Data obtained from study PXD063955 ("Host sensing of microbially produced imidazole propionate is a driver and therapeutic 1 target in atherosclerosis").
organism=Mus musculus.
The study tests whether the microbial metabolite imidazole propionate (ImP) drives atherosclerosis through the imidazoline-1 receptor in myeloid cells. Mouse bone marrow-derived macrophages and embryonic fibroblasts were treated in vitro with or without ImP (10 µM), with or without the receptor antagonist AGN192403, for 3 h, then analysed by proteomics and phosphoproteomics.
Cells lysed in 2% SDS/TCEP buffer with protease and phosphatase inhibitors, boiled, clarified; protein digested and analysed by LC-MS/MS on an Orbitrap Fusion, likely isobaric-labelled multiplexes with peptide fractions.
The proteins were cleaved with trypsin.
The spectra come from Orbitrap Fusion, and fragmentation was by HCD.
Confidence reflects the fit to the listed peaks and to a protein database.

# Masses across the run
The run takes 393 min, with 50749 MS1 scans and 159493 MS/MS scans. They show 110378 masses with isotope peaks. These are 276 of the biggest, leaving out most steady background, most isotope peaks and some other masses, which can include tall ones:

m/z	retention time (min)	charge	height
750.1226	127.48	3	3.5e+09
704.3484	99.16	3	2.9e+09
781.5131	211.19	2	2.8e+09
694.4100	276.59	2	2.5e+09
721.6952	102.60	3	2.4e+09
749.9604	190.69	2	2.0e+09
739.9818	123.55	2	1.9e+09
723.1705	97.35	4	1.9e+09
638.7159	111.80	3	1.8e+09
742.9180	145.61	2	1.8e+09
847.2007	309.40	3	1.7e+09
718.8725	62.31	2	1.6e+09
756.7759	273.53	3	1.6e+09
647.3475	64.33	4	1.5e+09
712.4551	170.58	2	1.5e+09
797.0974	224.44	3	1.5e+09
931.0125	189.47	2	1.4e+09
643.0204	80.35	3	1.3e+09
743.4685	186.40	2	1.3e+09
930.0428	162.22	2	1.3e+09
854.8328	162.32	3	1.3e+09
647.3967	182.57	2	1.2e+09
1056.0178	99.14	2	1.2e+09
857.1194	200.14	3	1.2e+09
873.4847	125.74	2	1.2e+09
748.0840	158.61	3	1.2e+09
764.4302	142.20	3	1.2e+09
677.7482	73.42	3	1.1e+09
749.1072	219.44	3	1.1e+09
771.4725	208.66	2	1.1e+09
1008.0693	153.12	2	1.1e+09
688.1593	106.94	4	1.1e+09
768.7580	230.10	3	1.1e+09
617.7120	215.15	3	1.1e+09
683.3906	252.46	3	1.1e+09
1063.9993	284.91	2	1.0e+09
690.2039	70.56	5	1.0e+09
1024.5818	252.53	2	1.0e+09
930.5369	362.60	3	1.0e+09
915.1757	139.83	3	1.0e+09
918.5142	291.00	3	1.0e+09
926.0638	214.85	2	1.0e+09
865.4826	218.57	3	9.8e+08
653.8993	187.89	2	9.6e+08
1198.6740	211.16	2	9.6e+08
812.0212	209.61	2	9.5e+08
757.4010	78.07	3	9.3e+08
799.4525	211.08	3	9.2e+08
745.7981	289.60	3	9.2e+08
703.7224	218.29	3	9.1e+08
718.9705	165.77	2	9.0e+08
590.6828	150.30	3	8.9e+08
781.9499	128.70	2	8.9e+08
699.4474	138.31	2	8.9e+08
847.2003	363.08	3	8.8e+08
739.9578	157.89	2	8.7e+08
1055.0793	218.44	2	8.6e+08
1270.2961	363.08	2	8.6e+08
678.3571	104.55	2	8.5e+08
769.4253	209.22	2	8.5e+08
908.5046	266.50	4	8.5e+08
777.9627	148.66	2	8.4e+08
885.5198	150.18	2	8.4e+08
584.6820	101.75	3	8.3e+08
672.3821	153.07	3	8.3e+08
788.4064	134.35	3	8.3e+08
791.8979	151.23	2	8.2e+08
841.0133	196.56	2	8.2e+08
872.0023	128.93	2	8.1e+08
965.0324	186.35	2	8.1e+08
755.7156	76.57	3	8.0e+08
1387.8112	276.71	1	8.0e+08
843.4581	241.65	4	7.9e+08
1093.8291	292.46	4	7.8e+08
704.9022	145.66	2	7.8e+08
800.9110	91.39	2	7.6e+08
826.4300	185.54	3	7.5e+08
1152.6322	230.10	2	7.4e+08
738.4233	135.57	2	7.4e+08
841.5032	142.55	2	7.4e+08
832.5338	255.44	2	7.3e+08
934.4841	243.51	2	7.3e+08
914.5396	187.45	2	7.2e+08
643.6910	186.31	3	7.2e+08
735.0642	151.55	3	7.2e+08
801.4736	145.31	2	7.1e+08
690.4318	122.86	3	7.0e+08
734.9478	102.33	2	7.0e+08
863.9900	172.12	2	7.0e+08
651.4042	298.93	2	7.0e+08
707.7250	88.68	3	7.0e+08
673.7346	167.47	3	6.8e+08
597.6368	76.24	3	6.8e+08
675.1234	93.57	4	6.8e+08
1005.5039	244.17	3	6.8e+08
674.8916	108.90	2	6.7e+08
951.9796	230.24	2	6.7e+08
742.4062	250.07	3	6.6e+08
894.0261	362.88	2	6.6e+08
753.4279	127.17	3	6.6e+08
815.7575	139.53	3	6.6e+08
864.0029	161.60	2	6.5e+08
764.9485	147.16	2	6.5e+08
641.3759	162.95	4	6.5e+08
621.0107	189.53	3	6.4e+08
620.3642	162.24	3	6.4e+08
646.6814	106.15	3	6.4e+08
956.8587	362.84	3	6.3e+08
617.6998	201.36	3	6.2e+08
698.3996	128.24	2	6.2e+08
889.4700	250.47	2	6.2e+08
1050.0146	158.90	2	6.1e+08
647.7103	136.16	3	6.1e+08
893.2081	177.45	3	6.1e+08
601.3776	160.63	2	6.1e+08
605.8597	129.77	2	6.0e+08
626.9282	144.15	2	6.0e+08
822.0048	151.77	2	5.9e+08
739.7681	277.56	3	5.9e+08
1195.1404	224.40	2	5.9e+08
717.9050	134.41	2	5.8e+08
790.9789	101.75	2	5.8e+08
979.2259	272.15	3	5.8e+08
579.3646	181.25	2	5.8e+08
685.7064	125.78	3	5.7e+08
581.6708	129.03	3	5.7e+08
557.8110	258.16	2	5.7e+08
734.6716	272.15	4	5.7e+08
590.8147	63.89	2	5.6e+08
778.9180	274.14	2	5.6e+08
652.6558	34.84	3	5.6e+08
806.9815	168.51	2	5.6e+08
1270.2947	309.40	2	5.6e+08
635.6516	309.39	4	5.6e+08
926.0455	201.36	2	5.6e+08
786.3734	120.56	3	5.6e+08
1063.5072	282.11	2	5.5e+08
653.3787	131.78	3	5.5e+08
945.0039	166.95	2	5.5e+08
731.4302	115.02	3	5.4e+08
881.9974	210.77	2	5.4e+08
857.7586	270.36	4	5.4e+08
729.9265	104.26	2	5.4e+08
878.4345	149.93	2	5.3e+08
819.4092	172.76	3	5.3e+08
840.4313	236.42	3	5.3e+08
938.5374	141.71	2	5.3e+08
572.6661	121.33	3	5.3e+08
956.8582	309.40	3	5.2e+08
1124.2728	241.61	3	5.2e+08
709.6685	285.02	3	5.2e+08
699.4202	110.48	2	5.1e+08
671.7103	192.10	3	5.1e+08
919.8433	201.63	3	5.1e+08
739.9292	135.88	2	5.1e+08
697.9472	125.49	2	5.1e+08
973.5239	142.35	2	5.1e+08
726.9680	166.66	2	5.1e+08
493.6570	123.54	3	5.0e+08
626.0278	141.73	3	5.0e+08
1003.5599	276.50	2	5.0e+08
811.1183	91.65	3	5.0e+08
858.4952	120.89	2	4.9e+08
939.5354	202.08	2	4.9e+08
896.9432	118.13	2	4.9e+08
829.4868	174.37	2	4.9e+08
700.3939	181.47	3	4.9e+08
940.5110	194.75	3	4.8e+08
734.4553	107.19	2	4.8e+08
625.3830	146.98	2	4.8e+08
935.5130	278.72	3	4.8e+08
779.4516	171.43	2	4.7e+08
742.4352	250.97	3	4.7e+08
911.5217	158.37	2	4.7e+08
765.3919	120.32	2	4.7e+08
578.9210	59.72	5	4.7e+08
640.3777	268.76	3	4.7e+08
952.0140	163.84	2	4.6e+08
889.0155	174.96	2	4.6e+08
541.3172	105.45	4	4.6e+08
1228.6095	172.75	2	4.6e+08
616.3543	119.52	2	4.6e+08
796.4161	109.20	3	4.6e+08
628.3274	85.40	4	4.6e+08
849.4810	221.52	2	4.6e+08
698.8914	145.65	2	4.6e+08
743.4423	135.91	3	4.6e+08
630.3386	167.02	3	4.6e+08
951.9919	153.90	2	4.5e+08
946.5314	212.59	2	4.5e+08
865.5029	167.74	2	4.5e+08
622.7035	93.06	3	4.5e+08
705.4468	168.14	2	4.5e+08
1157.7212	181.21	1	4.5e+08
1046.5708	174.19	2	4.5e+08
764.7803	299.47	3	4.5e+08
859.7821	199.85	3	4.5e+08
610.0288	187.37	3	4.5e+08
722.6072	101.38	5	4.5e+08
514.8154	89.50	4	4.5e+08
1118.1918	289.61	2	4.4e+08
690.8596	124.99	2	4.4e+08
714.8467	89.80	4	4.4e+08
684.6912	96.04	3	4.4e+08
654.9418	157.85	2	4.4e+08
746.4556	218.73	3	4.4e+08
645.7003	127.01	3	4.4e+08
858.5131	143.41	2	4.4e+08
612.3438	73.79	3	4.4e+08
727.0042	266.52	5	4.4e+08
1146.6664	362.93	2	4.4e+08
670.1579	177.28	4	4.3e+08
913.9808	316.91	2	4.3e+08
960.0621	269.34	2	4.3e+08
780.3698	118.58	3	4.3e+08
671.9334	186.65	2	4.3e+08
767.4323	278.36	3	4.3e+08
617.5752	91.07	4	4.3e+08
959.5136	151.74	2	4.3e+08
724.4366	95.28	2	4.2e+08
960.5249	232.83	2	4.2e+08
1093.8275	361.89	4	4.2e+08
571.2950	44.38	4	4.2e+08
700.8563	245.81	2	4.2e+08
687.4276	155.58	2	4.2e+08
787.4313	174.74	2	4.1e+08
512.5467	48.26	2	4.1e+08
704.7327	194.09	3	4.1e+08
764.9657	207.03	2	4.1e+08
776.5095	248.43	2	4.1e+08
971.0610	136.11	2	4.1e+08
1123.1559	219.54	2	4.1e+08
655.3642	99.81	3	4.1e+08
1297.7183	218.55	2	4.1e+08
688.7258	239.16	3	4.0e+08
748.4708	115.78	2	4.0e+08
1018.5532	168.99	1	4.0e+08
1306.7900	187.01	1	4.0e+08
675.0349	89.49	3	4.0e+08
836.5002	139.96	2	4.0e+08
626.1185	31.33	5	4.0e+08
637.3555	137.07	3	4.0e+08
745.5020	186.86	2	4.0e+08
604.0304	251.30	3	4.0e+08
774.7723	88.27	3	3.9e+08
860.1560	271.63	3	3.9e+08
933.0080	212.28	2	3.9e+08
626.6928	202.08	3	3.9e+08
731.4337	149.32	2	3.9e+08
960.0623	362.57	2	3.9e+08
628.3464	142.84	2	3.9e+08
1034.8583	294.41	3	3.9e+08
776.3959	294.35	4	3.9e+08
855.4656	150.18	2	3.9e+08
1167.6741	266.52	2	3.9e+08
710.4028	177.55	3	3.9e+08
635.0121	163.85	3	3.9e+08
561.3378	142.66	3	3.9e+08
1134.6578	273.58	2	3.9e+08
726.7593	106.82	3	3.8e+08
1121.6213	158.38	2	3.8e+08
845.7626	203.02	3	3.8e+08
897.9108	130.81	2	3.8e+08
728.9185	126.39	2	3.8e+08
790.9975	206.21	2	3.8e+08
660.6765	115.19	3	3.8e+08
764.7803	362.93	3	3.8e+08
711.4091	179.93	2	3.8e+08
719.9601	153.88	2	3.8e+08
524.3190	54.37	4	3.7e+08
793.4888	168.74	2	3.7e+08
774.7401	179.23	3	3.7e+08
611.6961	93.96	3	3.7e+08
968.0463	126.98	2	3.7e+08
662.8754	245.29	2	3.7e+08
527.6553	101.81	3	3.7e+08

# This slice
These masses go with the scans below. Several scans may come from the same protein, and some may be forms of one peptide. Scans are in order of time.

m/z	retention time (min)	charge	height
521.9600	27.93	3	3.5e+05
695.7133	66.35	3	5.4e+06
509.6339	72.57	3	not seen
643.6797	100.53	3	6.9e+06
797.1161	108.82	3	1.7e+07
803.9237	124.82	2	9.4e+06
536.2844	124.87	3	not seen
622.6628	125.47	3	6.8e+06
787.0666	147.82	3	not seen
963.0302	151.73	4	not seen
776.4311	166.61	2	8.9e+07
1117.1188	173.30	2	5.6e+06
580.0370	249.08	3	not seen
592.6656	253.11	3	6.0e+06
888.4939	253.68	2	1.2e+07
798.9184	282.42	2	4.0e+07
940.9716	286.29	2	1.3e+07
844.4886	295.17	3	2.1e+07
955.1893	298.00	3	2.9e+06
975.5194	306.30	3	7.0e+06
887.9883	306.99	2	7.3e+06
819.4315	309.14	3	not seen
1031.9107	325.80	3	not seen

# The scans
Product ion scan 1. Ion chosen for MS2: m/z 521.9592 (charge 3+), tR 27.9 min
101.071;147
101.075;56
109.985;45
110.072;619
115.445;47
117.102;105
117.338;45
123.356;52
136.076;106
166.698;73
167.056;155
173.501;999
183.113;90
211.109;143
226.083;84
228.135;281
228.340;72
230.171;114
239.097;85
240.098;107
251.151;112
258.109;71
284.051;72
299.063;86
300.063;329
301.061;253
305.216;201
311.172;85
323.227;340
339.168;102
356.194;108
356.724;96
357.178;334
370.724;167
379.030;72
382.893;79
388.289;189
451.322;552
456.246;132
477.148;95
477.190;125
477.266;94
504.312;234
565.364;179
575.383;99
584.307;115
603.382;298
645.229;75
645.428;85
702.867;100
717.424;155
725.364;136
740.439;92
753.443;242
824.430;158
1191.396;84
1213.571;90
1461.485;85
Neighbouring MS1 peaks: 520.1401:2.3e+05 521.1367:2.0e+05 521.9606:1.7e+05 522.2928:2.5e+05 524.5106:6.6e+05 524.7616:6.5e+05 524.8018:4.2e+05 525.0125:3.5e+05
Identified fragments: 451.322 [y1 +K[TMTpro]], 565.364 [y2 +N], 753.443 [y4 +ST], 228.135 [b2 +VQ], 357.178 [b3 +E], 456.246 [b4 +V], 584.307 [b5 +Q], 211.109 [b2-NH3], 339.168 [b3-H2O], 356.194 [int(VQQ)], 101.071 [imm Q], 305.216 [intact tag]
Top hit: VQEVQQVSTNK[TMTpro]
Confidence: 99%
From: Fatty acid synthase (Fasn, P19096)

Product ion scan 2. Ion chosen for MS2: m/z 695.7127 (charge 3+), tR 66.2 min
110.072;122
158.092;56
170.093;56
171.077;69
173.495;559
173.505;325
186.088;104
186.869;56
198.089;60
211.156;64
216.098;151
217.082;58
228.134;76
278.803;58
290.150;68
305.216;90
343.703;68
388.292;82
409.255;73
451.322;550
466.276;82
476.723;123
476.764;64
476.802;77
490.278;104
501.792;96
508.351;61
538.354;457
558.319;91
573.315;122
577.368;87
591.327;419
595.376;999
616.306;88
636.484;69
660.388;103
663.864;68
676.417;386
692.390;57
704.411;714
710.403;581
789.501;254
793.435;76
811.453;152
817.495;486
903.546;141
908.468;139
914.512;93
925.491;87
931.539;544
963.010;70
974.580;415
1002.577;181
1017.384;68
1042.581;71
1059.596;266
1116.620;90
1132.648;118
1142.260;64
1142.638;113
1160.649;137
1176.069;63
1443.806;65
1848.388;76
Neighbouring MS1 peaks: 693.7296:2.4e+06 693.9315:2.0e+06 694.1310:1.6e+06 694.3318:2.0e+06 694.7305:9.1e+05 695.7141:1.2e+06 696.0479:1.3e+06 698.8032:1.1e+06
Identified fragments: 451.322 [y1 +K[TMTpro]], 538.354 [y2 +S], 595.376 [y3 +G], 710.403 [y4 +D], 811.453 [y5 +T], 925.491 [y6 +N], 490.278 [b4], 591.327 [b5 +T], 704.411 [b6 +I], 817.495 [b7 +L], 409.255 [b7 2+], 931.539 [b8 +N], 466.276 [b8 2+], 1002.577 [b9 +A], 501.792 [b9 2+], 1059.596 [b10 +G], 1160.649 [b11 +T], 577.368 [y3-H2O], 692.390 [y4-H2O], 793.435 [y5-H2O], 908.468 [y6-NH3], 573.315 [b5-H2O], 343.703 [b6-H2O 2+], 914.512 [b8-NH3], 1042.581 [b10-NH3], 1142.638 [b11-H2O], 676.417 [a6], 789.501 [a7], 903.546 [a8], 974.580 [a9], 1132.648 [a11], 158.092 [int(NA-CO)], 186.088 [int(NA)], 198.089 [int(TN-H2O)], 216.098 [int(TN)], 217.082 [int(TD)], 228.134 [int(LN)], 305.216 [intact tag]
Top hit: RVYATILNAGTNTDGSK[TMTpro]
Confidence: 99%
From: Fatty acid synthase (Fasn, P19096)

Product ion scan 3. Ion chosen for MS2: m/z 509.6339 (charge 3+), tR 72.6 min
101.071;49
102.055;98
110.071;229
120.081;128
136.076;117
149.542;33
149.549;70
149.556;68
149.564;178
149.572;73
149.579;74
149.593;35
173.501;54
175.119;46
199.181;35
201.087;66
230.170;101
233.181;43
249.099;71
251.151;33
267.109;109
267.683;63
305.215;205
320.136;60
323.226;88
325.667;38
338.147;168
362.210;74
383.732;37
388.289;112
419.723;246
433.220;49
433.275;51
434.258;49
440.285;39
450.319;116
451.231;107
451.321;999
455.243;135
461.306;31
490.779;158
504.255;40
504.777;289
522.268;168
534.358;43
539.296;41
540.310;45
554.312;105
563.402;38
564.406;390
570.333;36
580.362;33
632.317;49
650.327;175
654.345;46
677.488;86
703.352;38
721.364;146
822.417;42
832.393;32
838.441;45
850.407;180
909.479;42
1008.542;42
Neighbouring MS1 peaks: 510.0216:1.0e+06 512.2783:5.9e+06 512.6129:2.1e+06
Identified fragments: 451.321 [y1 +K[TMTpro]], 564.406 [y2 +L], 677.488 [y3 +L], 267.109 [b2 +EH], 338.147 [b3 +A], 451.231 [b4 +L], 522.268 [b5 +A], 650.327 [b6 +Q], 325.667 [b6 2+], 721.364 [b7 +A], 850.407 [b8 +E], 249.099 [b2-H2O], 320.136 [b3-H2O], 433.220 [b4-H2O], 504.255 [b5-H2O], 632.317 [b6-H2O], 703.352 [b7-H2O], 832.393 [b8-H2O], 102.055 [a1], 822.417 [a8], 201.087 [int(AE)], 101.071 [imm Q], 110.071 [imm H], 305.215 [intact tag]
Top hit: EHALAQAELLK[TMTpro]
Confidence: 99%
From: Secretory carrier-associated membrane protein 1 (Scamp1, Q8K021)

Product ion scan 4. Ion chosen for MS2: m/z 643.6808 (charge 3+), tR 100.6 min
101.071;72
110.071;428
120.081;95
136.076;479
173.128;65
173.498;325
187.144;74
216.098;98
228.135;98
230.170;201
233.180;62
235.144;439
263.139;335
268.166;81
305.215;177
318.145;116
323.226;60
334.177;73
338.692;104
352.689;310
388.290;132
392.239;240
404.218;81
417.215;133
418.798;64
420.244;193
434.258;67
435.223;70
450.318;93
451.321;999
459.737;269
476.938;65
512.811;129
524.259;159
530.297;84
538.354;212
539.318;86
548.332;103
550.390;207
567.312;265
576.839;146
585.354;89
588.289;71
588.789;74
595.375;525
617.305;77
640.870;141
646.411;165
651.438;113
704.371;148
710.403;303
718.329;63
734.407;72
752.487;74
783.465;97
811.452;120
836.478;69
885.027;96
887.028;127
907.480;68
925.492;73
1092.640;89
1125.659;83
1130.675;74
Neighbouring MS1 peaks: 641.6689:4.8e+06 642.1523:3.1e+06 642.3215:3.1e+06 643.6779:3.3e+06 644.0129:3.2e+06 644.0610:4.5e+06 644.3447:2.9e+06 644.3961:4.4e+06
Relative to scan 2, the neutral mass is about 156.10 Da lighter. Recurring here: scan 2's y1, y2, y3, y4, y5 and y6. Shifted by that mass: that scan's b4 to 334.177 (b3 here), b5 to 435.223 (b4 here).
Identified fragments: 451.321 [y1 +K[TMTpro]], 538.354 [y2 +S], 595.375 [y3 +G], 710.403 [y4 +D], 811.452 [y5 +T], 925.492 [y6 +N], 263.139 [b2 +VY], 334.177 [b3 +A], 435.223 [b4 +T], 907.480 [y6-H2O], 417.215 [b4-H2O], 530.297 [b5-H2O], 235.144 [a2], 136.076 [imm Y], 305.215 [intact tag]
Top hit: VYATILNAGTNTDGSK[TMTpro]
Confidence: 99%
From: Fatty acid synthase (Fasn, P19096)

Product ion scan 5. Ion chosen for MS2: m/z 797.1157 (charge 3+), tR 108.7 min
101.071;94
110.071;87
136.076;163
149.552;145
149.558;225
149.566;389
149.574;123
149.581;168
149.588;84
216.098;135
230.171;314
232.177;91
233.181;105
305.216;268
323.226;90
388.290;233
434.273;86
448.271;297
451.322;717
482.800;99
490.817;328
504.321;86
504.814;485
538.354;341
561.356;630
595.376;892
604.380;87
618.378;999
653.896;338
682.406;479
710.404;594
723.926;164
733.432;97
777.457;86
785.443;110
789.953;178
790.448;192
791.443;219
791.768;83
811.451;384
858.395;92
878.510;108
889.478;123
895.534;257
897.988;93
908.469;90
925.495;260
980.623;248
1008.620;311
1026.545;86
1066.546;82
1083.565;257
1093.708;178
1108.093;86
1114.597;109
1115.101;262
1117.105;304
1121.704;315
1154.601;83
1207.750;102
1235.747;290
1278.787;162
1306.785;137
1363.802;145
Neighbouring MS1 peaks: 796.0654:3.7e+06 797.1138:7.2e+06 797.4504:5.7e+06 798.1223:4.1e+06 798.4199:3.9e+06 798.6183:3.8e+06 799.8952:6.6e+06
Against scan 2, this peptide measures about 304.21 Da heavier. Shared peaks include that scan's y1, y2, y3, y4, y5 and y6. Moved by the same mass, divided by the ion's charge: scan 2's b5 to 895.534, b6 to 1008.620, b7 to 1121.704, b7 2+ to 561.356, b8 to 1235.747.
Identified fragments: 451.322 [y1 +K[TMTpro]], 538.354 [y2 +S], 595.376 [y3 +G], 710.404 [y4 +D], 811.451 [y5 +T], 925.495 [y6 +N], 1026.545 [y7 +T], 1083.565 [y8 +G], 1154.601 [y9 +A], 895.534 [b5], 448.271 [b5 2+], 1008.620 [b6 +I], 504.814 [b6 2+], 1121.704 [b7 +L], 561.356 [b7 2+], 1235.747 [b8 +N], 618.378 [b8 2+], 1306.785 [b9 +A], 653.896 [b9 2+], 1363.802 [b10 +G], 682.406 [b10 2+], 789.953 [b12 2+ +TN], 897.988 [b14 2+ +TD], 908.469 [y6-NH3], 1066.546 [y8-NH3], 777.457 [b4-NH3], 878.510 [b5-NH3], 723.926 [b11-H2O 2+], 889.478 [b14-NH3 2+], 980.623 [a6], 1093.708 [a7], 1207.750 [a8], 1278.787 [a9], 791.443 [p-NH3 3+], 216.098 [int(TN)], 136.076 [imm Y], 305.216 [intact tag], 790.448 [b12 2+ iso1]
Top hit: [TMTpro]-RVYATILNAGTNTDGSK[TMTpro]
Confidence: 99%
From: Fatty acid synthase (Fasn, P19096)

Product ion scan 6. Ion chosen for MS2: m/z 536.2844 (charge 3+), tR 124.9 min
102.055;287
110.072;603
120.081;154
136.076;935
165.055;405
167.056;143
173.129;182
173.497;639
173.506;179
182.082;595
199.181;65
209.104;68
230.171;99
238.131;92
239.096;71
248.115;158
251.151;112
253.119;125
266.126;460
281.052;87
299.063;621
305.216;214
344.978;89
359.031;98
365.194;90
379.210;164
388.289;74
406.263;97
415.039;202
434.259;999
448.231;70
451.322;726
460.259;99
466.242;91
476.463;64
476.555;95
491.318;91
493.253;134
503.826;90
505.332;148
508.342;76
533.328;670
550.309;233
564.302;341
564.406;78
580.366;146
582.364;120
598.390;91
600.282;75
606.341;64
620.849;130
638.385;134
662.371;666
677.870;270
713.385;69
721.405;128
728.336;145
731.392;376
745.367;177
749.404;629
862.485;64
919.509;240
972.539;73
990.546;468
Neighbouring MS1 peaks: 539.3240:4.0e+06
Identified fragments: 182.082 [y1 +Y], 253.119 [y2 +A], 745.367 [y7], 434.259 [b1 +[TMTpro]-E], 533.328 [b2 +V], 662.371 [b3 +E], 749.404 [b4 +S], 862.485 [b5 +I], 919.509 [b6 +G], 990.546 [b7 +A], 564.302 [b8 2+ +H], 620.849 [b9 2+ +L], 677.870 [b10 2+ +N], 713.385 [b11 2+ +A], 600.282 [y5-NH3], 728.336 [y7-NH3], 731.392 [b4-H2O], 972.539 [b7-H2O], 406.263 [a1], 505.332 [a2], 721.405 [a4], 209.104 [int(AH)], 251.151 [int(HL)], 266.126 [int(GAH)], 365.194 [int(HLN)], 379.210 [int(IGAH)], 102.055 [imm E], 110.072 [imm H], 136.076 [imm Y], 305.216 [intact tag]
Top hit: [TMTpro]-EVESIGAHLNAY
Confidence: 99%
From: Cytochrome b-c1 complex subunit 1, mitochondrial (Uqcrc1, Q9CZ13)

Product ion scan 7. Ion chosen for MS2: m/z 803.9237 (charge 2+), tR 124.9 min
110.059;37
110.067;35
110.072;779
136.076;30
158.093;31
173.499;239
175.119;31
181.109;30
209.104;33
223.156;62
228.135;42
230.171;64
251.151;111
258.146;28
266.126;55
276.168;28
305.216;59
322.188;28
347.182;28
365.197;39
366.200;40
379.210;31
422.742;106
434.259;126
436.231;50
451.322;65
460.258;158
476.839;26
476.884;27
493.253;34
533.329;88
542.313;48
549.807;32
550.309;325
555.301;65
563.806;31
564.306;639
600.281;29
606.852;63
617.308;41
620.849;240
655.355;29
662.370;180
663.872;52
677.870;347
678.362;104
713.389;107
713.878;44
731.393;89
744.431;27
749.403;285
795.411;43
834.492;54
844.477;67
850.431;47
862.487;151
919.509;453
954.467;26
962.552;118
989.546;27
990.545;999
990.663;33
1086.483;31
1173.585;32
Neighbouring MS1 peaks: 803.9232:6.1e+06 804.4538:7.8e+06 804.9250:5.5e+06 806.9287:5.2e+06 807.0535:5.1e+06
The same neutral mass as scan 6, at another charge and at about the same time. Recurring here: that scan's b4, b5, b6, b7, b8 2+, b9 2+, b10 2+ and b11 2+.
Identified fragments: 617.308 [y5], 1173.585 [y11], 434.259 [b1 +[TMTpro]-E], 533.329 [b2 +V], 662.370 [b3 +E], 749.403 [b4 +S], 862.487 [b5 +I], 919.509 [b6 +G], 990.545 [b7 +A], 564.306 [b8 2+ +H], 620.849 [b9 2+ +L], 677.870 [b10 2+ +N], 713.389 [b11 2+ +A], 600.281 [y5-NH3], 731.393 [b4-H2O], 844.477 [b5-H2O], 555.301 [b8-H2O 2+], 834.492 [a5], 962.552 [a7], 795.411 [p-NH3 2+], 181.109 [int(AH-CO)], 209.104 [int(AH)], 223.156 [int(HL-CO)], 228.135 [int(LN)], 251.151 [int(HL)], 258.146 [int(SIG)], 266.126 [int(GAH)], 322.188 [int(AHL)], 365.197 [int(HLN)], 379.210 [int(IGAH)], 436.231 [int(AHLN)], 110.072 [imm H], 136.076 [imm Y], 305.216 [intact tag]
Top hit: [TMTpro]-EVESIGAHLNAY
Confidence: 99%
From: Cytochrome b-c1 complex subunit 1, mitochondrial (Uqcrc1, Q9CZ13)

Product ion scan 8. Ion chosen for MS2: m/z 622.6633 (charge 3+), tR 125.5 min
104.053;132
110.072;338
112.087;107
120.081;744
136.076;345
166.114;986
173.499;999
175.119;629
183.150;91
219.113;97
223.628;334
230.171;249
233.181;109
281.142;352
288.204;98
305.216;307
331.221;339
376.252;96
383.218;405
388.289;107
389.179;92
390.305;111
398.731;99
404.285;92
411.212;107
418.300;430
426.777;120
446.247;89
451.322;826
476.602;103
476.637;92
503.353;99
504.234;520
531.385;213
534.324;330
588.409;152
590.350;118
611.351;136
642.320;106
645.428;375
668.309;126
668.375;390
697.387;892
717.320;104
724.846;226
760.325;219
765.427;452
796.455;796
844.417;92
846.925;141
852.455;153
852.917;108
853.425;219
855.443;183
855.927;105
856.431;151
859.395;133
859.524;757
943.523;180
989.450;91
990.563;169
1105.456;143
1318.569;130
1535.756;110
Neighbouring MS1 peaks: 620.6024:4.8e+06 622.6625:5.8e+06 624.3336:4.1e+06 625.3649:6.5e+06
Identified fragments: 175.119 [y1 +R], 331.221 [y2 +R], 166.114 [y2 2+], 446.247 [y3 +D], 223.628 [y3 2+], 281.142 [y4 2+ +D], 389.179 [y6 2+ +TD], 504.234 [y8 2+ +MV], 668.309 [y12 2+], 724.846 [y13 2+ +I], 418.300 [b1 +[TMTpro]-L], 531.385 [b2 +I], 588.409 [b3 +G], 645.428 [b4 +G], 859.524 [b6 +VD], 990.563 [b7 +M], 1535.756 [b12], 760.325 [y6-NH3], 859.395 [y7-NH3], 989.450 [y8-H2O], 1105.456 [y9-NH3], 1318.569 [y12-NH3], 390.305 [a1], 104.053 [imm M], 112.087 [imm R-NH3], 305.216 [intact tag]
Top hit: [TMTpro]-LIGGVDMVTDDDRR
Confidence: 99%
From: Fatty acid synthase (Fasn, P19096)

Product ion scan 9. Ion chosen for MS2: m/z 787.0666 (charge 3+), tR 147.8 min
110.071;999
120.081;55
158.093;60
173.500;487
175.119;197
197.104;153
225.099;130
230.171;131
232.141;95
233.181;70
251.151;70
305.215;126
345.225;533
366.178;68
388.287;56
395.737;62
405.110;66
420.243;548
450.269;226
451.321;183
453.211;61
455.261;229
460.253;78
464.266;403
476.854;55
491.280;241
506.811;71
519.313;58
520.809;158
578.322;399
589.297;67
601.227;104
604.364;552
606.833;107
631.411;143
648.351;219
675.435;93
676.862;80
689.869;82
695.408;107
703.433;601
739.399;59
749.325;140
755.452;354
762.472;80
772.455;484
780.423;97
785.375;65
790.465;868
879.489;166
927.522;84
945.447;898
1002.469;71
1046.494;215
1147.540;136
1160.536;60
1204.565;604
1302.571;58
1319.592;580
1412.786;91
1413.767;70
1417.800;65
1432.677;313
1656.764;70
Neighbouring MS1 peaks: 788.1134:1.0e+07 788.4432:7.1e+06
Identified fragments: 175.119 [y1 +R], 232.141 [y2 +G], 345.225 [y3 +I], 460.253 [y4 +D], 589.297 [y5 +E], 749.325 [y6 +C[Carbamidomethyl]], 945.447 [y8 +PV], 1046.494 [y9 +T], 1147.540 [y10 +T], 1204.565 [y11 +G], 1319.592 [y12 +D], 1432.677 [y13 +L], 785.375 [y14 2+ +H], 1656.764 [y15 +S], 420.243 [b1 +[TMTpro]-N[Deamidated]], 491.280 [b2 +A], 604.364 [b3 +L], 703.433 [b4 +V], 790.465 [b5 +S], 927.522 [b6 +H], 464.266 [b6 2+], 520.809 [b7 2+ +L], 578.322 [b8 2+ +D], 606.833 [b9 2+ +G], 158.093 [y1-NH3], 1302.571 [y12-NH3], 772.455 [b5-H2O], 455.261 [b6-H2O 2+], 648.351 [b10-H2O 2+], 675.435 [a4], 762.472 [a5], 197.104 [int(SH-CO)], 225.099 [int(SH)], 251.151 [int(HL)], 366.178 [int(HLD)], 405.110 [int(C[Carbamidomethyl]ED)], 453.211 [int(SHLD)], 601.227 [int(PVC[Carbamidomethyl]ED)], 110.071 [imm H], 305.215 [intact tag]
Top hit: [TMTpro]-N[Deamidated]ALVSHLDGTTPVC[Carbamidomethyl]EDIGR
Confidence: 99%
From: Cytochrome b-c1 complex subunit 1, mitochondrial (Uqcrc1, Q9CZ13)

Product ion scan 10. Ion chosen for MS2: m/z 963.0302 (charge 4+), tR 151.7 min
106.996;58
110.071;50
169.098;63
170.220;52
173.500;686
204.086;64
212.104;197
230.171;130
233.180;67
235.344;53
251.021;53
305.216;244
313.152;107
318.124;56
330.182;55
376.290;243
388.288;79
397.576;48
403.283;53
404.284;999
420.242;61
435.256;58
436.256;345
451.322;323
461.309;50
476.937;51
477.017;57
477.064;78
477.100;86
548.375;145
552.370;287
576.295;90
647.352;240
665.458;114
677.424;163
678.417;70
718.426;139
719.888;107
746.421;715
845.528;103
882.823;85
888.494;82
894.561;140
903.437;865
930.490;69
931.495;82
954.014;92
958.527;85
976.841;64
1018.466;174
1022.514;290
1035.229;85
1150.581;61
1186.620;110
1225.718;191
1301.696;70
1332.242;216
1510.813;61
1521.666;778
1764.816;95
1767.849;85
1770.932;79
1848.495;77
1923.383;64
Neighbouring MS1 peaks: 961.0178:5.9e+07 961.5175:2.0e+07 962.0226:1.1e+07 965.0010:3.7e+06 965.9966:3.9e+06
Identified fragments: 451.322 [y1 +K[TMTpro]], 552.370 [y2 +T], 665.458 [y3 +I], 894.561 [y5 +TQ], 1225.718 [y8 +PAY], 1332.242 [y18 2+], 888.494 [y18 3+], 1035.229 [y22 3+], 436.256 [b1 +[TMTpro]-M], 647.352 [b3 +PN], 746.421 [b4 +V], 1186.620 [b8], 931.495 [b20 3+], 718.426 [a4], 958.527 [p-H2O 4+], 313.152 [int(PNT)], 845.528 [int(PAIMK[TMTpro])], 110.071 [imm H], 305.216 [intact tag]
Top hit: [TMTpro]-MPNVPNTQPAIMK[TMTpro]PTEEHPAYTQITK[TMTpro]
Confidence: 90%
From: Secretory carrier-associated membrane protein 1 (Scamp1, Q8K021)

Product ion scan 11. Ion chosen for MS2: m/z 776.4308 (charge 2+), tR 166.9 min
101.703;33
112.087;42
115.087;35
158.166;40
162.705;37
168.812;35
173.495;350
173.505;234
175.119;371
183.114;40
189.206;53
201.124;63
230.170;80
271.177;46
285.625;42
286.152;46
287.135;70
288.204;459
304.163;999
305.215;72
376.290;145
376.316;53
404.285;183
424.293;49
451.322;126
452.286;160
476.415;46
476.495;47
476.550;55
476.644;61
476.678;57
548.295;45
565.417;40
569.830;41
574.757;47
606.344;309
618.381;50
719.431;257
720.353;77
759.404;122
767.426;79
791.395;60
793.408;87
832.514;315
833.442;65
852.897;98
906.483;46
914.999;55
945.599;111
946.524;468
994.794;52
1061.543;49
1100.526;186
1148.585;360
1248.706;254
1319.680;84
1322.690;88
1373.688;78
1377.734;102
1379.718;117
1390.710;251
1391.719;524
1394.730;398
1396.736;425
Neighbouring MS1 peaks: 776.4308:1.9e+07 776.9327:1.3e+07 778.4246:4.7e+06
Identified fragments: 175.119 [y1 +R], 304.163 [y2 +E], 720.353 [y6], 833.442 [y7 +L], 946.524 [y8 +L], 1061.543 [y9 +D], 1148.585 [y10 +S], 404.285 [b1 +[TMTpro]-V], 606.344 [b3 +SD], 719.431 [b4 +L], 832.514 [b5 +L], 945.599 [b6 +L], 1248.706 [b9 +STD], 286.152 [y2-H2O], 287.135 [y2-NH3], 376.290 [a1], 767.426 [p-H2O 2+], 183.114 [int(LS-H2O)], 201.124 [int(LS)], 112.087 [imm R-NH3], 305.215 [intact tag]
Top hit: [TMTpro]-VSDLLLSTDER
Confidence: 99%
From: Fatty acid synthase (Fasn, P19096)

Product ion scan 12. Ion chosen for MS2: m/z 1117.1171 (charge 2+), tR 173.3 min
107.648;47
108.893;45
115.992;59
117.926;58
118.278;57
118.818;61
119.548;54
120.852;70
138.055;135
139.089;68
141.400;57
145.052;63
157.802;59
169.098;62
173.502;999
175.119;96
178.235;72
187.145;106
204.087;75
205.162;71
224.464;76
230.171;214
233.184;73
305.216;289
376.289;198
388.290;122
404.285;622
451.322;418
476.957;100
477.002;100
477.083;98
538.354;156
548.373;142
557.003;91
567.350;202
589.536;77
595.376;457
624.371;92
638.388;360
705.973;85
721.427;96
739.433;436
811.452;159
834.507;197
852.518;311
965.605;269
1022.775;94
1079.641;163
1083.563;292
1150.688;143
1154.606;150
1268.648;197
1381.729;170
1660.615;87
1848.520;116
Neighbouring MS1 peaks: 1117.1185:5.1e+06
Against scan 4, the neutral mass is about 304.20 Da heavier. The peaks in common include scan 4's y1, y2, y3 and y5. Shifted by that mass: that scan's b2 to 567.350, b3 to 638.388, b4 to 739.433.
Identified fragments: 451.322 [y1 +K[TMTpro]], 538.354 [y2 +S], 595.376 [y3 +G], 811.452 [y5 +TD], 1083.563 [y8 +GTN], 1154.606 [y9 +A], 1268.648 [y10 +N], 1381.729 [y11 +L], 404.285 [b1 +[TMTpro]-V], 567.350 [b2 +Y], 638.388 [b3 +A], 739.433 [b4 +T], 852.518 [b5 +I], 965.605 [b6 +L], 1079.641 [b7 +N], 1150.688 [b8 +A], 721.427 [b4-H2O], 834.507 [b5-H2O], 376.289 [a1], 305.216 [intact tag]
Top hit: [TMTpro]-VYATILNAGTNTDGSK[TMTpro]
Confidence: 99%
From: Fatty acid synthase (Fasn, P19096)

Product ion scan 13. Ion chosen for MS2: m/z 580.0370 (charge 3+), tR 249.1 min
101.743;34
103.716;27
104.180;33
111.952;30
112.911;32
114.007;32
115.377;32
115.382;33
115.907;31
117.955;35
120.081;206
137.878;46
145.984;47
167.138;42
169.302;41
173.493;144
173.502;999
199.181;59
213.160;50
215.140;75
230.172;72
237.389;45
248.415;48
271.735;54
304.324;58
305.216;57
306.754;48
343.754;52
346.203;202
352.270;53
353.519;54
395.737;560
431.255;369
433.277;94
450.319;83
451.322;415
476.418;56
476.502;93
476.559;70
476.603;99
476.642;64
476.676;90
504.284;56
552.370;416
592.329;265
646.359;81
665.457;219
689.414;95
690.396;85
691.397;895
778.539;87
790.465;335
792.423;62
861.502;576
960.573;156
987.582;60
Identified fragments: 451.322 [y1 +K[TMTpro]], 552.370 [y2 +T], 665.457 [y3 +L], 778.539 [y4 +L], 592.329 [b3 +[TMTpro]-SEA], 691.397 [b4 +V], 790.465 [b5 +V], 861.502 [b6 +A], 960.573 [b7 +V], 213.160 [int(VL)], 215.140 [int(LT)], 305.216 [intact tag]
Top hit: [TMTpro]-SEAVVAVLLTK[TMTpro]
Confidence: 99%
From: Fatty acid synthase (Fasn, P19096)

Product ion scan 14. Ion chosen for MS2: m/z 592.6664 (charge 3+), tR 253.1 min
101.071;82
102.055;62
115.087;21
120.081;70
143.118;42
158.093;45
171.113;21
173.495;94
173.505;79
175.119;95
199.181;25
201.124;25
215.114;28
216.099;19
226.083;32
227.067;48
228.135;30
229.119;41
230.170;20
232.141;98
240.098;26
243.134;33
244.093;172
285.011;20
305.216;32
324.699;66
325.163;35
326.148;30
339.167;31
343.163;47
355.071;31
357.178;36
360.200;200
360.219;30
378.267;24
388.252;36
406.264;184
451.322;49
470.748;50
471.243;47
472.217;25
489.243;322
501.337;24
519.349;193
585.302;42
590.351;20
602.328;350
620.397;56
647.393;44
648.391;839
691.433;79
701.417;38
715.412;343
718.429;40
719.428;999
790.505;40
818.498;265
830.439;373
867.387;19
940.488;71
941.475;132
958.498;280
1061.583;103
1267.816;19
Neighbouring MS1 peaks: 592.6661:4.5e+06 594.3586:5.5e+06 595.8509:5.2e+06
Identified fragments: 175.119 [y1 +R], 232.141 [y2 +G], 360.200 [y3 +Q], 489.243 [y4 +E], 602.328 [y5 +L], 715.412 [y6 +L], 830.439 [y7 +D], 958.498 [y8 +Q], 406.264 [b1 +[TMTpro]-T], 519.349 [b2 +L], 648.391 [b3 +E], 719.428 [b4 +A], 818.498 [b5 +V], 1061.583 [b7 +QD], 158.093 [y1-NH3], 215.114 [y2-NH3], 472.217 [y4-NH3], 585.302 [y5-NH3], 940.488 [y8-H2O], 941.475 [y8-NH3], 470.748 [y8-H2O 2+], 471.243 [y8-NH3 2+], 501.337 [b2-H2O], 701.417 [b4-H2O], 378.267 [a1], 620.397 [a3], 691.433 [a4], 790.505 [a5], 143.118 [int(AV-CO)], 171.113 [int(AV)], 201.124 [int(DL-CO)], 216.099 [int(QD-CO)], 228.135 [int(VQ)], 229.119 [int(DL)], 243.134 [int(LE)], 244.093 [int(QD)], 343.163 [int(VQD)], 357.178 [int(QDL)], 101.071 [imm Q], 102.055 [imm E], 305.216 [intact tag]
Top hit: [TMTpro]-TLEAVQDLLEQGR
Confidence: 99%
From: Fatty acid synthase (Fasn, P19096)

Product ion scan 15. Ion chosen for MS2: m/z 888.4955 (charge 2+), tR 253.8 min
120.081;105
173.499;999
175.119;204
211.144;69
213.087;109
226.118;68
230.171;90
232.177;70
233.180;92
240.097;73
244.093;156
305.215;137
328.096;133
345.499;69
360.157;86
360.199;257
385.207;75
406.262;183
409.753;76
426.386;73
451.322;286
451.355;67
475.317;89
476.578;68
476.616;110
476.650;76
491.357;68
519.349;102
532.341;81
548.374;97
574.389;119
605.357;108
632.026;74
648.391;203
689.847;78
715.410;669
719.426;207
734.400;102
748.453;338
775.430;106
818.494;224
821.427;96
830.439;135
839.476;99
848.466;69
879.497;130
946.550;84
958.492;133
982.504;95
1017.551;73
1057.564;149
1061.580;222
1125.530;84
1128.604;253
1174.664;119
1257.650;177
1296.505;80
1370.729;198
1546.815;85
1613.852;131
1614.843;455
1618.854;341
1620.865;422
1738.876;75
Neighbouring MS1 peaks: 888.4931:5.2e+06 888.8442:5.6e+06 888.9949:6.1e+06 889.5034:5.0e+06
Same neutral mass as scan 14, at another charge. The peaks in common include that scan's b4, b5, b7, y1, y3, y6, y7 and y8.
Identified fragments: 175.119 [y1 +R], 360.199 [y3 +QG], 715.410 [y6 +LLE], 830.439 [y7 +D], 958.492 [y8 +Q], 1057.564 [y9 +V], 1128.604 [y10 +A], 1257.650 [y11 +E], 1370.729 [y12 +L], 406.262 [b1 +[TMTpro]-T], 519.349 [b2 +L], 648.391 [b3 +E], 719.426 [b4 +A], 818.494 [b5 +V], 946.550 [b6 +Q], 1061.580 [b7 +D], 1174.664 [b8 +L], 491.357 [a2], 879.497 [p-H2O 2+], 305.215 [intact tag]
Top hit: [TMTpro]-TLEAVQDLLEQGR
Confidence: 99%
From: Fatty acid synthase (Fasn, P19096)

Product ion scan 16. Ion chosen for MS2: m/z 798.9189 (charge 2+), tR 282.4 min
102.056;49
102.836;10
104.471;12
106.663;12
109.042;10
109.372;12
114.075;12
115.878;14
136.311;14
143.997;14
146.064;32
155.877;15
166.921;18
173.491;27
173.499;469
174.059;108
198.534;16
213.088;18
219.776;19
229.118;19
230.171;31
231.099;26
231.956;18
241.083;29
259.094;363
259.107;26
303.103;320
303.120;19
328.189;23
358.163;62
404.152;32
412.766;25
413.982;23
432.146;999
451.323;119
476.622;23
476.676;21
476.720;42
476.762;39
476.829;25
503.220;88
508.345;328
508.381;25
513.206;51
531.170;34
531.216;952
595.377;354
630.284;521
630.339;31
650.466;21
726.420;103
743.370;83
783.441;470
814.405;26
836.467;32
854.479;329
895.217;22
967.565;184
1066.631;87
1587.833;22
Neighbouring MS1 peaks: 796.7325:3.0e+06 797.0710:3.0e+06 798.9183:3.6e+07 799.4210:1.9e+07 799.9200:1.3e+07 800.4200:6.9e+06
Identified fragments: 451.323 [y1 +K[TMTpro]], 508.345 [y2 +G], 595.377 [y3 +S], 726.420 [y4 +M], 783.441 [y5 +G], 854.479 [y6 +A], 967.565 [y7 +I], 1066.631 [y8 +V], 174.059 [b1 +[Acetyl]-M], 303.103 [b2 +E], 432.146 [b3 +E], 531.216 [b4 +V], 630.284 [b5 +V], 743.370 [b6 +I], 814.405 [b7 +A], 836.467 [y6-H2O], 513.206 [b4-H2O], 146.064 [a1], 404.152 [a3], 503.220 [a4], 229.118 [int(EV)], 231.099 [int(EE-CO)], 241.083 [int(EE-H2O)], 259.094 [int(EE)], 328.189 [int(EVV)], 358.163 [int(EEV)], 102.056 [imm E]
Top hit: [Acetyl]-MEEVVIAGMSGK[TMTpro]
Confidence: 99%
From: Fatty acid synthase (Fasn, P19096)

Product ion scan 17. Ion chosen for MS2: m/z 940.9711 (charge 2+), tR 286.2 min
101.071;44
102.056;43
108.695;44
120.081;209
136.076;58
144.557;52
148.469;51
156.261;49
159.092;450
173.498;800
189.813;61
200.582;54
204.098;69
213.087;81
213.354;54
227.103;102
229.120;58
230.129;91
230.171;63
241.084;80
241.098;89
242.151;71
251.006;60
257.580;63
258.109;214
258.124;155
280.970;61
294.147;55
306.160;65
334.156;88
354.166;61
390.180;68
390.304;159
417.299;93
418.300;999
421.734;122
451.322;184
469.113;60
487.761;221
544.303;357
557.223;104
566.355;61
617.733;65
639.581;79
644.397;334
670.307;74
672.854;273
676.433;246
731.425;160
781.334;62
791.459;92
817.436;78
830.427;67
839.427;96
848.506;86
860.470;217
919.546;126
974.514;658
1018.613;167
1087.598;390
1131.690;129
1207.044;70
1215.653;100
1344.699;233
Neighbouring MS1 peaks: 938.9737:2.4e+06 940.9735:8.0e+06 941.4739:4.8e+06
Identified fragments: 204.098 [y2 +AN], 390.180 [y3 +W], 418.300 [b1 +[TMTpro]-L], 644.397 [b3 +PE], 731.425 [b4 +S], 860.470 [b5 +E], 974.514 [b6 +N], 1087.598 [b7 +L], 1215.653 [b8 +Q], 1344.699 [b9 +E], 390.304 [a1], 227.103 [int(PE)], 230.129 [int(WA-CO)], 242.151 [int(LQ)], 258.109 [int(QE)], 258.124 [int(WA)], 306.160 [int(FW-CO)], 334.156 [int(FW)], 557.223 [int(PESEN)], 670.307 [int(PESENL)], 101.071 [imm Q], 102.056 [imm E], 120.081 [imm F], 159.092 [imm W]
Top hit: [TMTpro]-LPESENLQEFWAN
Confidence: 99%
From: Fatty acid synthase (Fasn, P19096)

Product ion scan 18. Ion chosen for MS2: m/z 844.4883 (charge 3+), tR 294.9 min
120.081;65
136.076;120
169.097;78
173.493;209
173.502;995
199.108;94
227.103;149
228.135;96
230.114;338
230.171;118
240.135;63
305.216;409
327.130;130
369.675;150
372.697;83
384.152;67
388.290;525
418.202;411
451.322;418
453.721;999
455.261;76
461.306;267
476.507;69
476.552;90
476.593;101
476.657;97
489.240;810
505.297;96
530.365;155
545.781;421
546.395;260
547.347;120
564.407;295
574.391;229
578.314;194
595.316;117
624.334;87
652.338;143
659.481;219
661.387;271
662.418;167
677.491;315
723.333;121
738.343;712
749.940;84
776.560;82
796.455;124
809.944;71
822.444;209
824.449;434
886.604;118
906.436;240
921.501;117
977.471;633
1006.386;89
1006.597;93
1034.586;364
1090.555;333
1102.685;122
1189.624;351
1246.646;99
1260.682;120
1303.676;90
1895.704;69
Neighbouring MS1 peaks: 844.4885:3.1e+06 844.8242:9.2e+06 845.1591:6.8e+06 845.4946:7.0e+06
Identified fragments: 230.114 [y2 +PN], 662.418 [y3 +K[TMTpro]], 578.314 [b3 +[TMTpro]-SGE], 738.343 [b4 +C[Carbamidomethyl]], 906.436 [b6 +PA], 977.471 [b7 +A], 1090.555 [b8 +L], 1189.624 [b9 +V], 1246.646 [b10 +G], 1303.676 [b11 +G], 228.135 [int(GGI)], 240.135 [int(PAA)], 659.481 [int(LLK[TMTpro])], 305.216 [intact tag]
Top hit: [TMTpro]-SGEC[Carbamidomethyl]PAALVGGINLLLK[TMTpro]PN
Confidence: 99%
From: Fatty acid synthase (Fasn, P19096)

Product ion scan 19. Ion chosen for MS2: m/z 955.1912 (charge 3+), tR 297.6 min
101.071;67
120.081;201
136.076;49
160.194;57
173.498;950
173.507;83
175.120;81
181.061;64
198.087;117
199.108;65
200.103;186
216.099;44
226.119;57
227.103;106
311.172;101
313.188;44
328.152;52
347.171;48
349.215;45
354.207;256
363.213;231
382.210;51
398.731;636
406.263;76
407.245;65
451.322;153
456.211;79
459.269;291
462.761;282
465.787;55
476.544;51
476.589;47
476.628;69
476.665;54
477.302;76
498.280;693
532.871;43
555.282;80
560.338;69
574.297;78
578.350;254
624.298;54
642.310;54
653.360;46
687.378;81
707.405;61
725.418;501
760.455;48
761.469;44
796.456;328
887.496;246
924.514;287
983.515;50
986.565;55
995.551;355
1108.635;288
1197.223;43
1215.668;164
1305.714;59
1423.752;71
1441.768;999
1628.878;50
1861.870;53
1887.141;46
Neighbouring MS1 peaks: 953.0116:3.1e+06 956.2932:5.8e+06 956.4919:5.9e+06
Identified fragments: 175.120 [y1 +R], 459.269 [y4 +NGL], 574.297 [y5 +D], 687.378 [y6 +L], 887.496 [y8 +SI], 986.565 [y9 +V], 1215.668 [y11 +TQ], 1441.768 [y13 +PE], 406.263 [b1 +[TMTpro]-T], 477.302 [b2 +A], 578.350 [b3 +T], 725.418 [b4 +F], 796.456 [b5 +A], 924.514 [b6 +Q], 995.551 [b7 +A], 1108.635 [b8 +L], 1423.752 [y13-H2O], 560.338 [b3-H2O], 707.405 [b4-H2O], 1305.714 [b10-H2O], 198.087 [int(QS-H2O)], 199.108 [int(PE-CO)], 200.103 [int(AQ)], 216.099 [int(QS)], 227.103 [int(PE)], 313.188 [int(QAL)], 328.152 [int(PET)], 347.171 [int(FAQ)], 456.211 [int(PETQ)], 555.282 [int(PETQV)], 642.310 [int(PETQVS)], 101.071 [imm Q], 120.081 [imm F]
Top hit: [TMTpro]-TATFAQALQSVPETQVSILDNGLR
Confidence: 99%
From: Cytochrome b-c1 complex subunit 1, mitochondrial (Uqcrc1, Q9CZ13)

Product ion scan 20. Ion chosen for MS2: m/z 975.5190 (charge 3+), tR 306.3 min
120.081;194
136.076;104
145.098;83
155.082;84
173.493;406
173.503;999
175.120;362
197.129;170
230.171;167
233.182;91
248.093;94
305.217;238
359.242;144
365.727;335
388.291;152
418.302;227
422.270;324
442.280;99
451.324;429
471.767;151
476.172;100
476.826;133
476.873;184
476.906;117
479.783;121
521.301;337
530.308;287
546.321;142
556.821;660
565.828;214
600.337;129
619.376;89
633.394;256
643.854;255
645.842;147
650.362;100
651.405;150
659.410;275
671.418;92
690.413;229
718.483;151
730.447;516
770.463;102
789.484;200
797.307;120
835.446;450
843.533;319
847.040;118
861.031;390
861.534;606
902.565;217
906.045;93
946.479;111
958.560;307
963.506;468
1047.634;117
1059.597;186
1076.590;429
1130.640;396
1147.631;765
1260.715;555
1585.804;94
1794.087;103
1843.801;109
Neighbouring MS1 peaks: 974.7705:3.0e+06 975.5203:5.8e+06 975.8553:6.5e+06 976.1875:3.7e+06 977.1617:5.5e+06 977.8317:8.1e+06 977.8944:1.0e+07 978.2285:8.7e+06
Identified fragments: 175.120 [y1 +R], 359.242 [y3 +AI], 650.362 [y5 +YQ], 835.446 [y7 +NA], 963.506 [y8 +Q], 1076.590 [y9 +L], 1147.631 [y10 +A], 1260.715 [y11 +L], 546.321 [b3 +[TMTpro]-GPS], 659.410 [b4 +I], 730.447 [b5 +A], 843.533 [b6 +L], 958.560 [b7 +D], 1059.597 [b8 +T], 1130.640 [b9 +A], 946.479 [y8-NH3], 136.076 [imm Y], 305.217 [intact tag]
Top hit: [TMTpro]-GPSIALDTAC[Carbamidomethyl]SSSLLALQNAYQAIR
Confidence: 99%
From: Fatty acid synthase (Fasn, P19096)

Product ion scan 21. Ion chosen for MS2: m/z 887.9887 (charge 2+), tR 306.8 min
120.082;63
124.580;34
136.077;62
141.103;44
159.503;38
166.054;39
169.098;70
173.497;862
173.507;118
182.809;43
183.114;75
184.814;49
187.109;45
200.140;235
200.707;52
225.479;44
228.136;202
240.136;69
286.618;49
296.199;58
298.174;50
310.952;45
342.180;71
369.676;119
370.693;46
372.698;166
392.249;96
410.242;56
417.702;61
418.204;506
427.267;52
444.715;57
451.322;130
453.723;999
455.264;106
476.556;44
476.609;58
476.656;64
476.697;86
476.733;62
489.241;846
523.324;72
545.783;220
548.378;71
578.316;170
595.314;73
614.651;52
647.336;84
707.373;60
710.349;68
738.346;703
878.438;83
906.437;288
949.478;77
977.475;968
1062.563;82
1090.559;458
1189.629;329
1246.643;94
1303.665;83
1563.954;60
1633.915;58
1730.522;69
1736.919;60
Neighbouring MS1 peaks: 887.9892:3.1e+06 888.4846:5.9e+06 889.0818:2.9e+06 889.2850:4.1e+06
Relative to scan 18, the neutral mass is about 756.48 Da lighter. Recurring here: scan 18's b3, b4, b6, b7, b8, b9, b10 and b11.
Identified fragments: 392.249 [b1 +[TMTpro]-S], 578.316 [b3 +GE], 738.346 [b4 +C[Carbamidomethyl]], 906.437 [b6 +PA], 977.475 [b7 +A], 1090.559 [b8 +L], 1189.629 [b9 +V], 1246.643 [b10 +G], 1303.665 [b11 +G], 710.349 [a4], 878.438 [a6], 949.478 [a7], 1062.563 [a8], 228.136 [int(GGI)], 240.136 [int(PAA)], 342.180 [int(GGIN)]
Top hit: [TMTpro]-SGEC[Carbamidomethyl]PAALVGGINLL
Confidence: 99%
From: Fatty acid synthase (Fasn, P19096)

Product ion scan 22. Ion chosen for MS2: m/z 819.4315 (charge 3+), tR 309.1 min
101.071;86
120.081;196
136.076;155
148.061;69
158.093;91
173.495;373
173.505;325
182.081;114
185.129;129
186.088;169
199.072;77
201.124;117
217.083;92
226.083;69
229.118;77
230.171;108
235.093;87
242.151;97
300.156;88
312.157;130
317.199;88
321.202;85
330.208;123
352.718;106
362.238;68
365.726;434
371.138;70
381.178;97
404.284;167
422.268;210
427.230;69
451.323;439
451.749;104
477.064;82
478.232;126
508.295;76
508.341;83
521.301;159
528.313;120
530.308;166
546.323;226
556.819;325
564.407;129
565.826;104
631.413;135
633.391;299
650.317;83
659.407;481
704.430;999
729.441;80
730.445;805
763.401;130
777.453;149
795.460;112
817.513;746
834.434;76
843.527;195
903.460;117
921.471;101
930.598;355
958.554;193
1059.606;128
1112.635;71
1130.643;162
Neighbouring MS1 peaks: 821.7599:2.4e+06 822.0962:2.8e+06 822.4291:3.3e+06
Compared with scan 20, the neutral mass is about 468.26 Da lighter. Recurring here: that scan's b3, b4, b5, b6, b7, b8 and b9.
Identified fragments: 182.081 [y1 +Y], 362.238 [b1 +[TMTpro]-G], 546.323 [b3 +PS], 659.407 [b4 +I], 730.445 [b5 +A], 843.527 [b6 +L], 958.554 [b7 +D], 1059.606 [b8 +T], 1130.643 [b9 +A], 528.313 [b3-H2O], 1112.635 [b9-H2O], 631.413 [a4], 300.156 [int(ALD)], 427.230 [int(ALQN)], 101.071 [imm Q], 136.076 [imm Y]
Top hit: [TMTpro]-GPSIALDTAC[Carbamidomethyl]SSSLLALQNAY
Confidence: 90%
From: Fatty acid synthase (Fasn, P19096)

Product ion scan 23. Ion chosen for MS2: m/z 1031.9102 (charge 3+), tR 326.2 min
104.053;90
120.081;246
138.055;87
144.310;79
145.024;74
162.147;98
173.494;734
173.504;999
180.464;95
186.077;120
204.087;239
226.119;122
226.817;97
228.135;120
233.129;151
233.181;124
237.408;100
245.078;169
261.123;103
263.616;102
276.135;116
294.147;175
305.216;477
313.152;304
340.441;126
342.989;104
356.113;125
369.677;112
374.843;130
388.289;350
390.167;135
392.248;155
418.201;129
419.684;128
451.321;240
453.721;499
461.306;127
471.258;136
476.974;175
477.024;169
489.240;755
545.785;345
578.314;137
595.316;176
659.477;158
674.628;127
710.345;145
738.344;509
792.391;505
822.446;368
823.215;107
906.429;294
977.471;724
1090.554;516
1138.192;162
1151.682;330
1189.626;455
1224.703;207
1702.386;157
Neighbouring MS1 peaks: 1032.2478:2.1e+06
Compared with scan 18, this peptide measures about 562.27 Da heavier. Recurring here: scan 18's b3, b4, b6, b7, b8 and b9. Shifted by that mass: scan 18's y2 to 792.391 (y7 here), y3 to 1224.703 (y8 here).
Identified fragments: 294.147 [y2 +QF], 792.391 [y7], 1224.703 [y8 +K[TMTpro]], 392.248 [b1 +[TMTpro]-S], 578.314 [b3 +GE], 738.344 [b4 +C[Carbamidomethyl]], 906.429 [b6 +PA], 977.471 [b7 +A], 1090.554 [b8 +L], 1189.626 [b9 +V], 1151.682 [b17 2+], 276.135 [y2-H2O], 710.345 [a4], 228.135 [int(GGI)], 313.152 [int(PNT)], 659.477 [int(LLK[TMTpro])], 120.081 [imm F], 305.216 [intact tag]
Top hit: [TMTpro]-SGEC[Carbamidomethyl]PAALVGGINLLLK[TMTpro]PNTSVQF
Confidence: 90%
From: Fatty acid synthase (Fasn, P19096)

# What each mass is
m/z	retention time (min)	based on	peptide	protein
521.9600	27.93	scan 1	VQEVQQVSTNK[TMTpro]	Fasn
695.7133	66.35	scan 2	RVYATILNAGTNTDGSK[TMTpro]	Fasn
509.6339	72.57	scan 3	EHALAQAELLK[TMTpro]	Scamp1
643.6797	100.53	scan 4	VYATILNAGTNTDGSK[TMTpro]	Fasn
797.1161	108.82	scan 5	[TMTpro]-RVYATILNAGTNTDGSK[TMTpro]	Fasn
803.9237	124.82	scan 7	[TMTpro]-EVESIGAHLNAY	Uqcrc1
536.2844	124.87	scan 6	[TMTpro]-EVESIGAHLNAY	Uqcrc1
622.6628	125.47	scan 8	[TMTpro]-LIGGVDMVTDDDRR	Fasn
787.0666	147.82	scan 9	[TMTpro]-N[Deamidated]ALVSHLDGTTPVC[Carbamidomethyl]EDIGR	Uqcrc1
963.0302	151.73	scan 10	[TMTpro]-MPNVPNTQPAIMK[TMTpro]PTEEHPAYTQITK[TMTpro]	Scamp1
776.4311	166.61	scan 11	[TMTpro]-VSDLLLSTDER	Fasn
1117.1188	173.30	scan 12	[TMTpro]-VYATILNAGTNTDGSK[TMTpro]	Fasn
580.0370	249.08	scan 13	[TMTpro]-SEAVVAVLLTK[TMTpro]	Fasn
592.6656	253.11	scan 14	[TMTpro]-TLEAVQDLLEQGR	Fasn
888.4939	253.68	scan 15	[TMTpro]-TLEAVQDLLEQGR	Fasn
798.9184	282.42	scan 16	[Acetyl]-MEEVVIAGMSGK[TMTpro]	Fasn
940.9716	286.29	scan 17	[TMTpro]-LPESENLQEFWAN	Fasn
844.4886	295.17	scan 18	[TMTpro]-SGEC[Carbamidomethyl]PAALVGGINLLLK[TMTpro]PN	Fasn
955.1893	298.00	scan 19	[TMTpro]-TATFAQALQSVPETQVSILDNGLR	Uqcrc1
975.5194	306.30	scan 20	[TMTpro]-GPSIALDTAC[Carbamidomethyl]SSSLLALQNAYQAIR	Fasn
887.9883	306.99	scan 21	[TMTpro]-SGEC[Carbamidomethyl]PAALVGGINLL	Fasn
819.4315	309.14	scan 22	[TMTpro]-GPSIALDTAC[Carbamidomethyl]SSSLLALQNAY	Fasn
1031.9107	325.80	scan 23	[TMTpro]-SGEC[Carbamidomethyl]PAALVGGINLLLK[TMTpro]PNTSVQF	Fasn

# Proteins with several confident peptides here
- Scans 1, 2, 4, 5, 8, 11, 12, 13, 14, 15, 16, 17, 18, 20, 21, 22 and 23: 14 peptides of Fatty acid synthase (Fasn, P19096). These scans cover residues 1-39, 152-200, 225-235, 241-257, 430-442, 479-489 and 534-544 of its 2504 residues.
- Scans 3 and 10: 2 peptides of Secretory carrier-associated membrane protein 1 (Scamp1, Q8K021). These scans cover residues 53-89 of its 338 residues.
- Scans 6, 7, 9 and 19: 3 peptides of Cytochrome b-c1 complex subunit 1, mitochondrial (Uqcrc1, Q9CZ13). These scans cover residues 35-58, 112-123 and 397-415 of its 480 residues.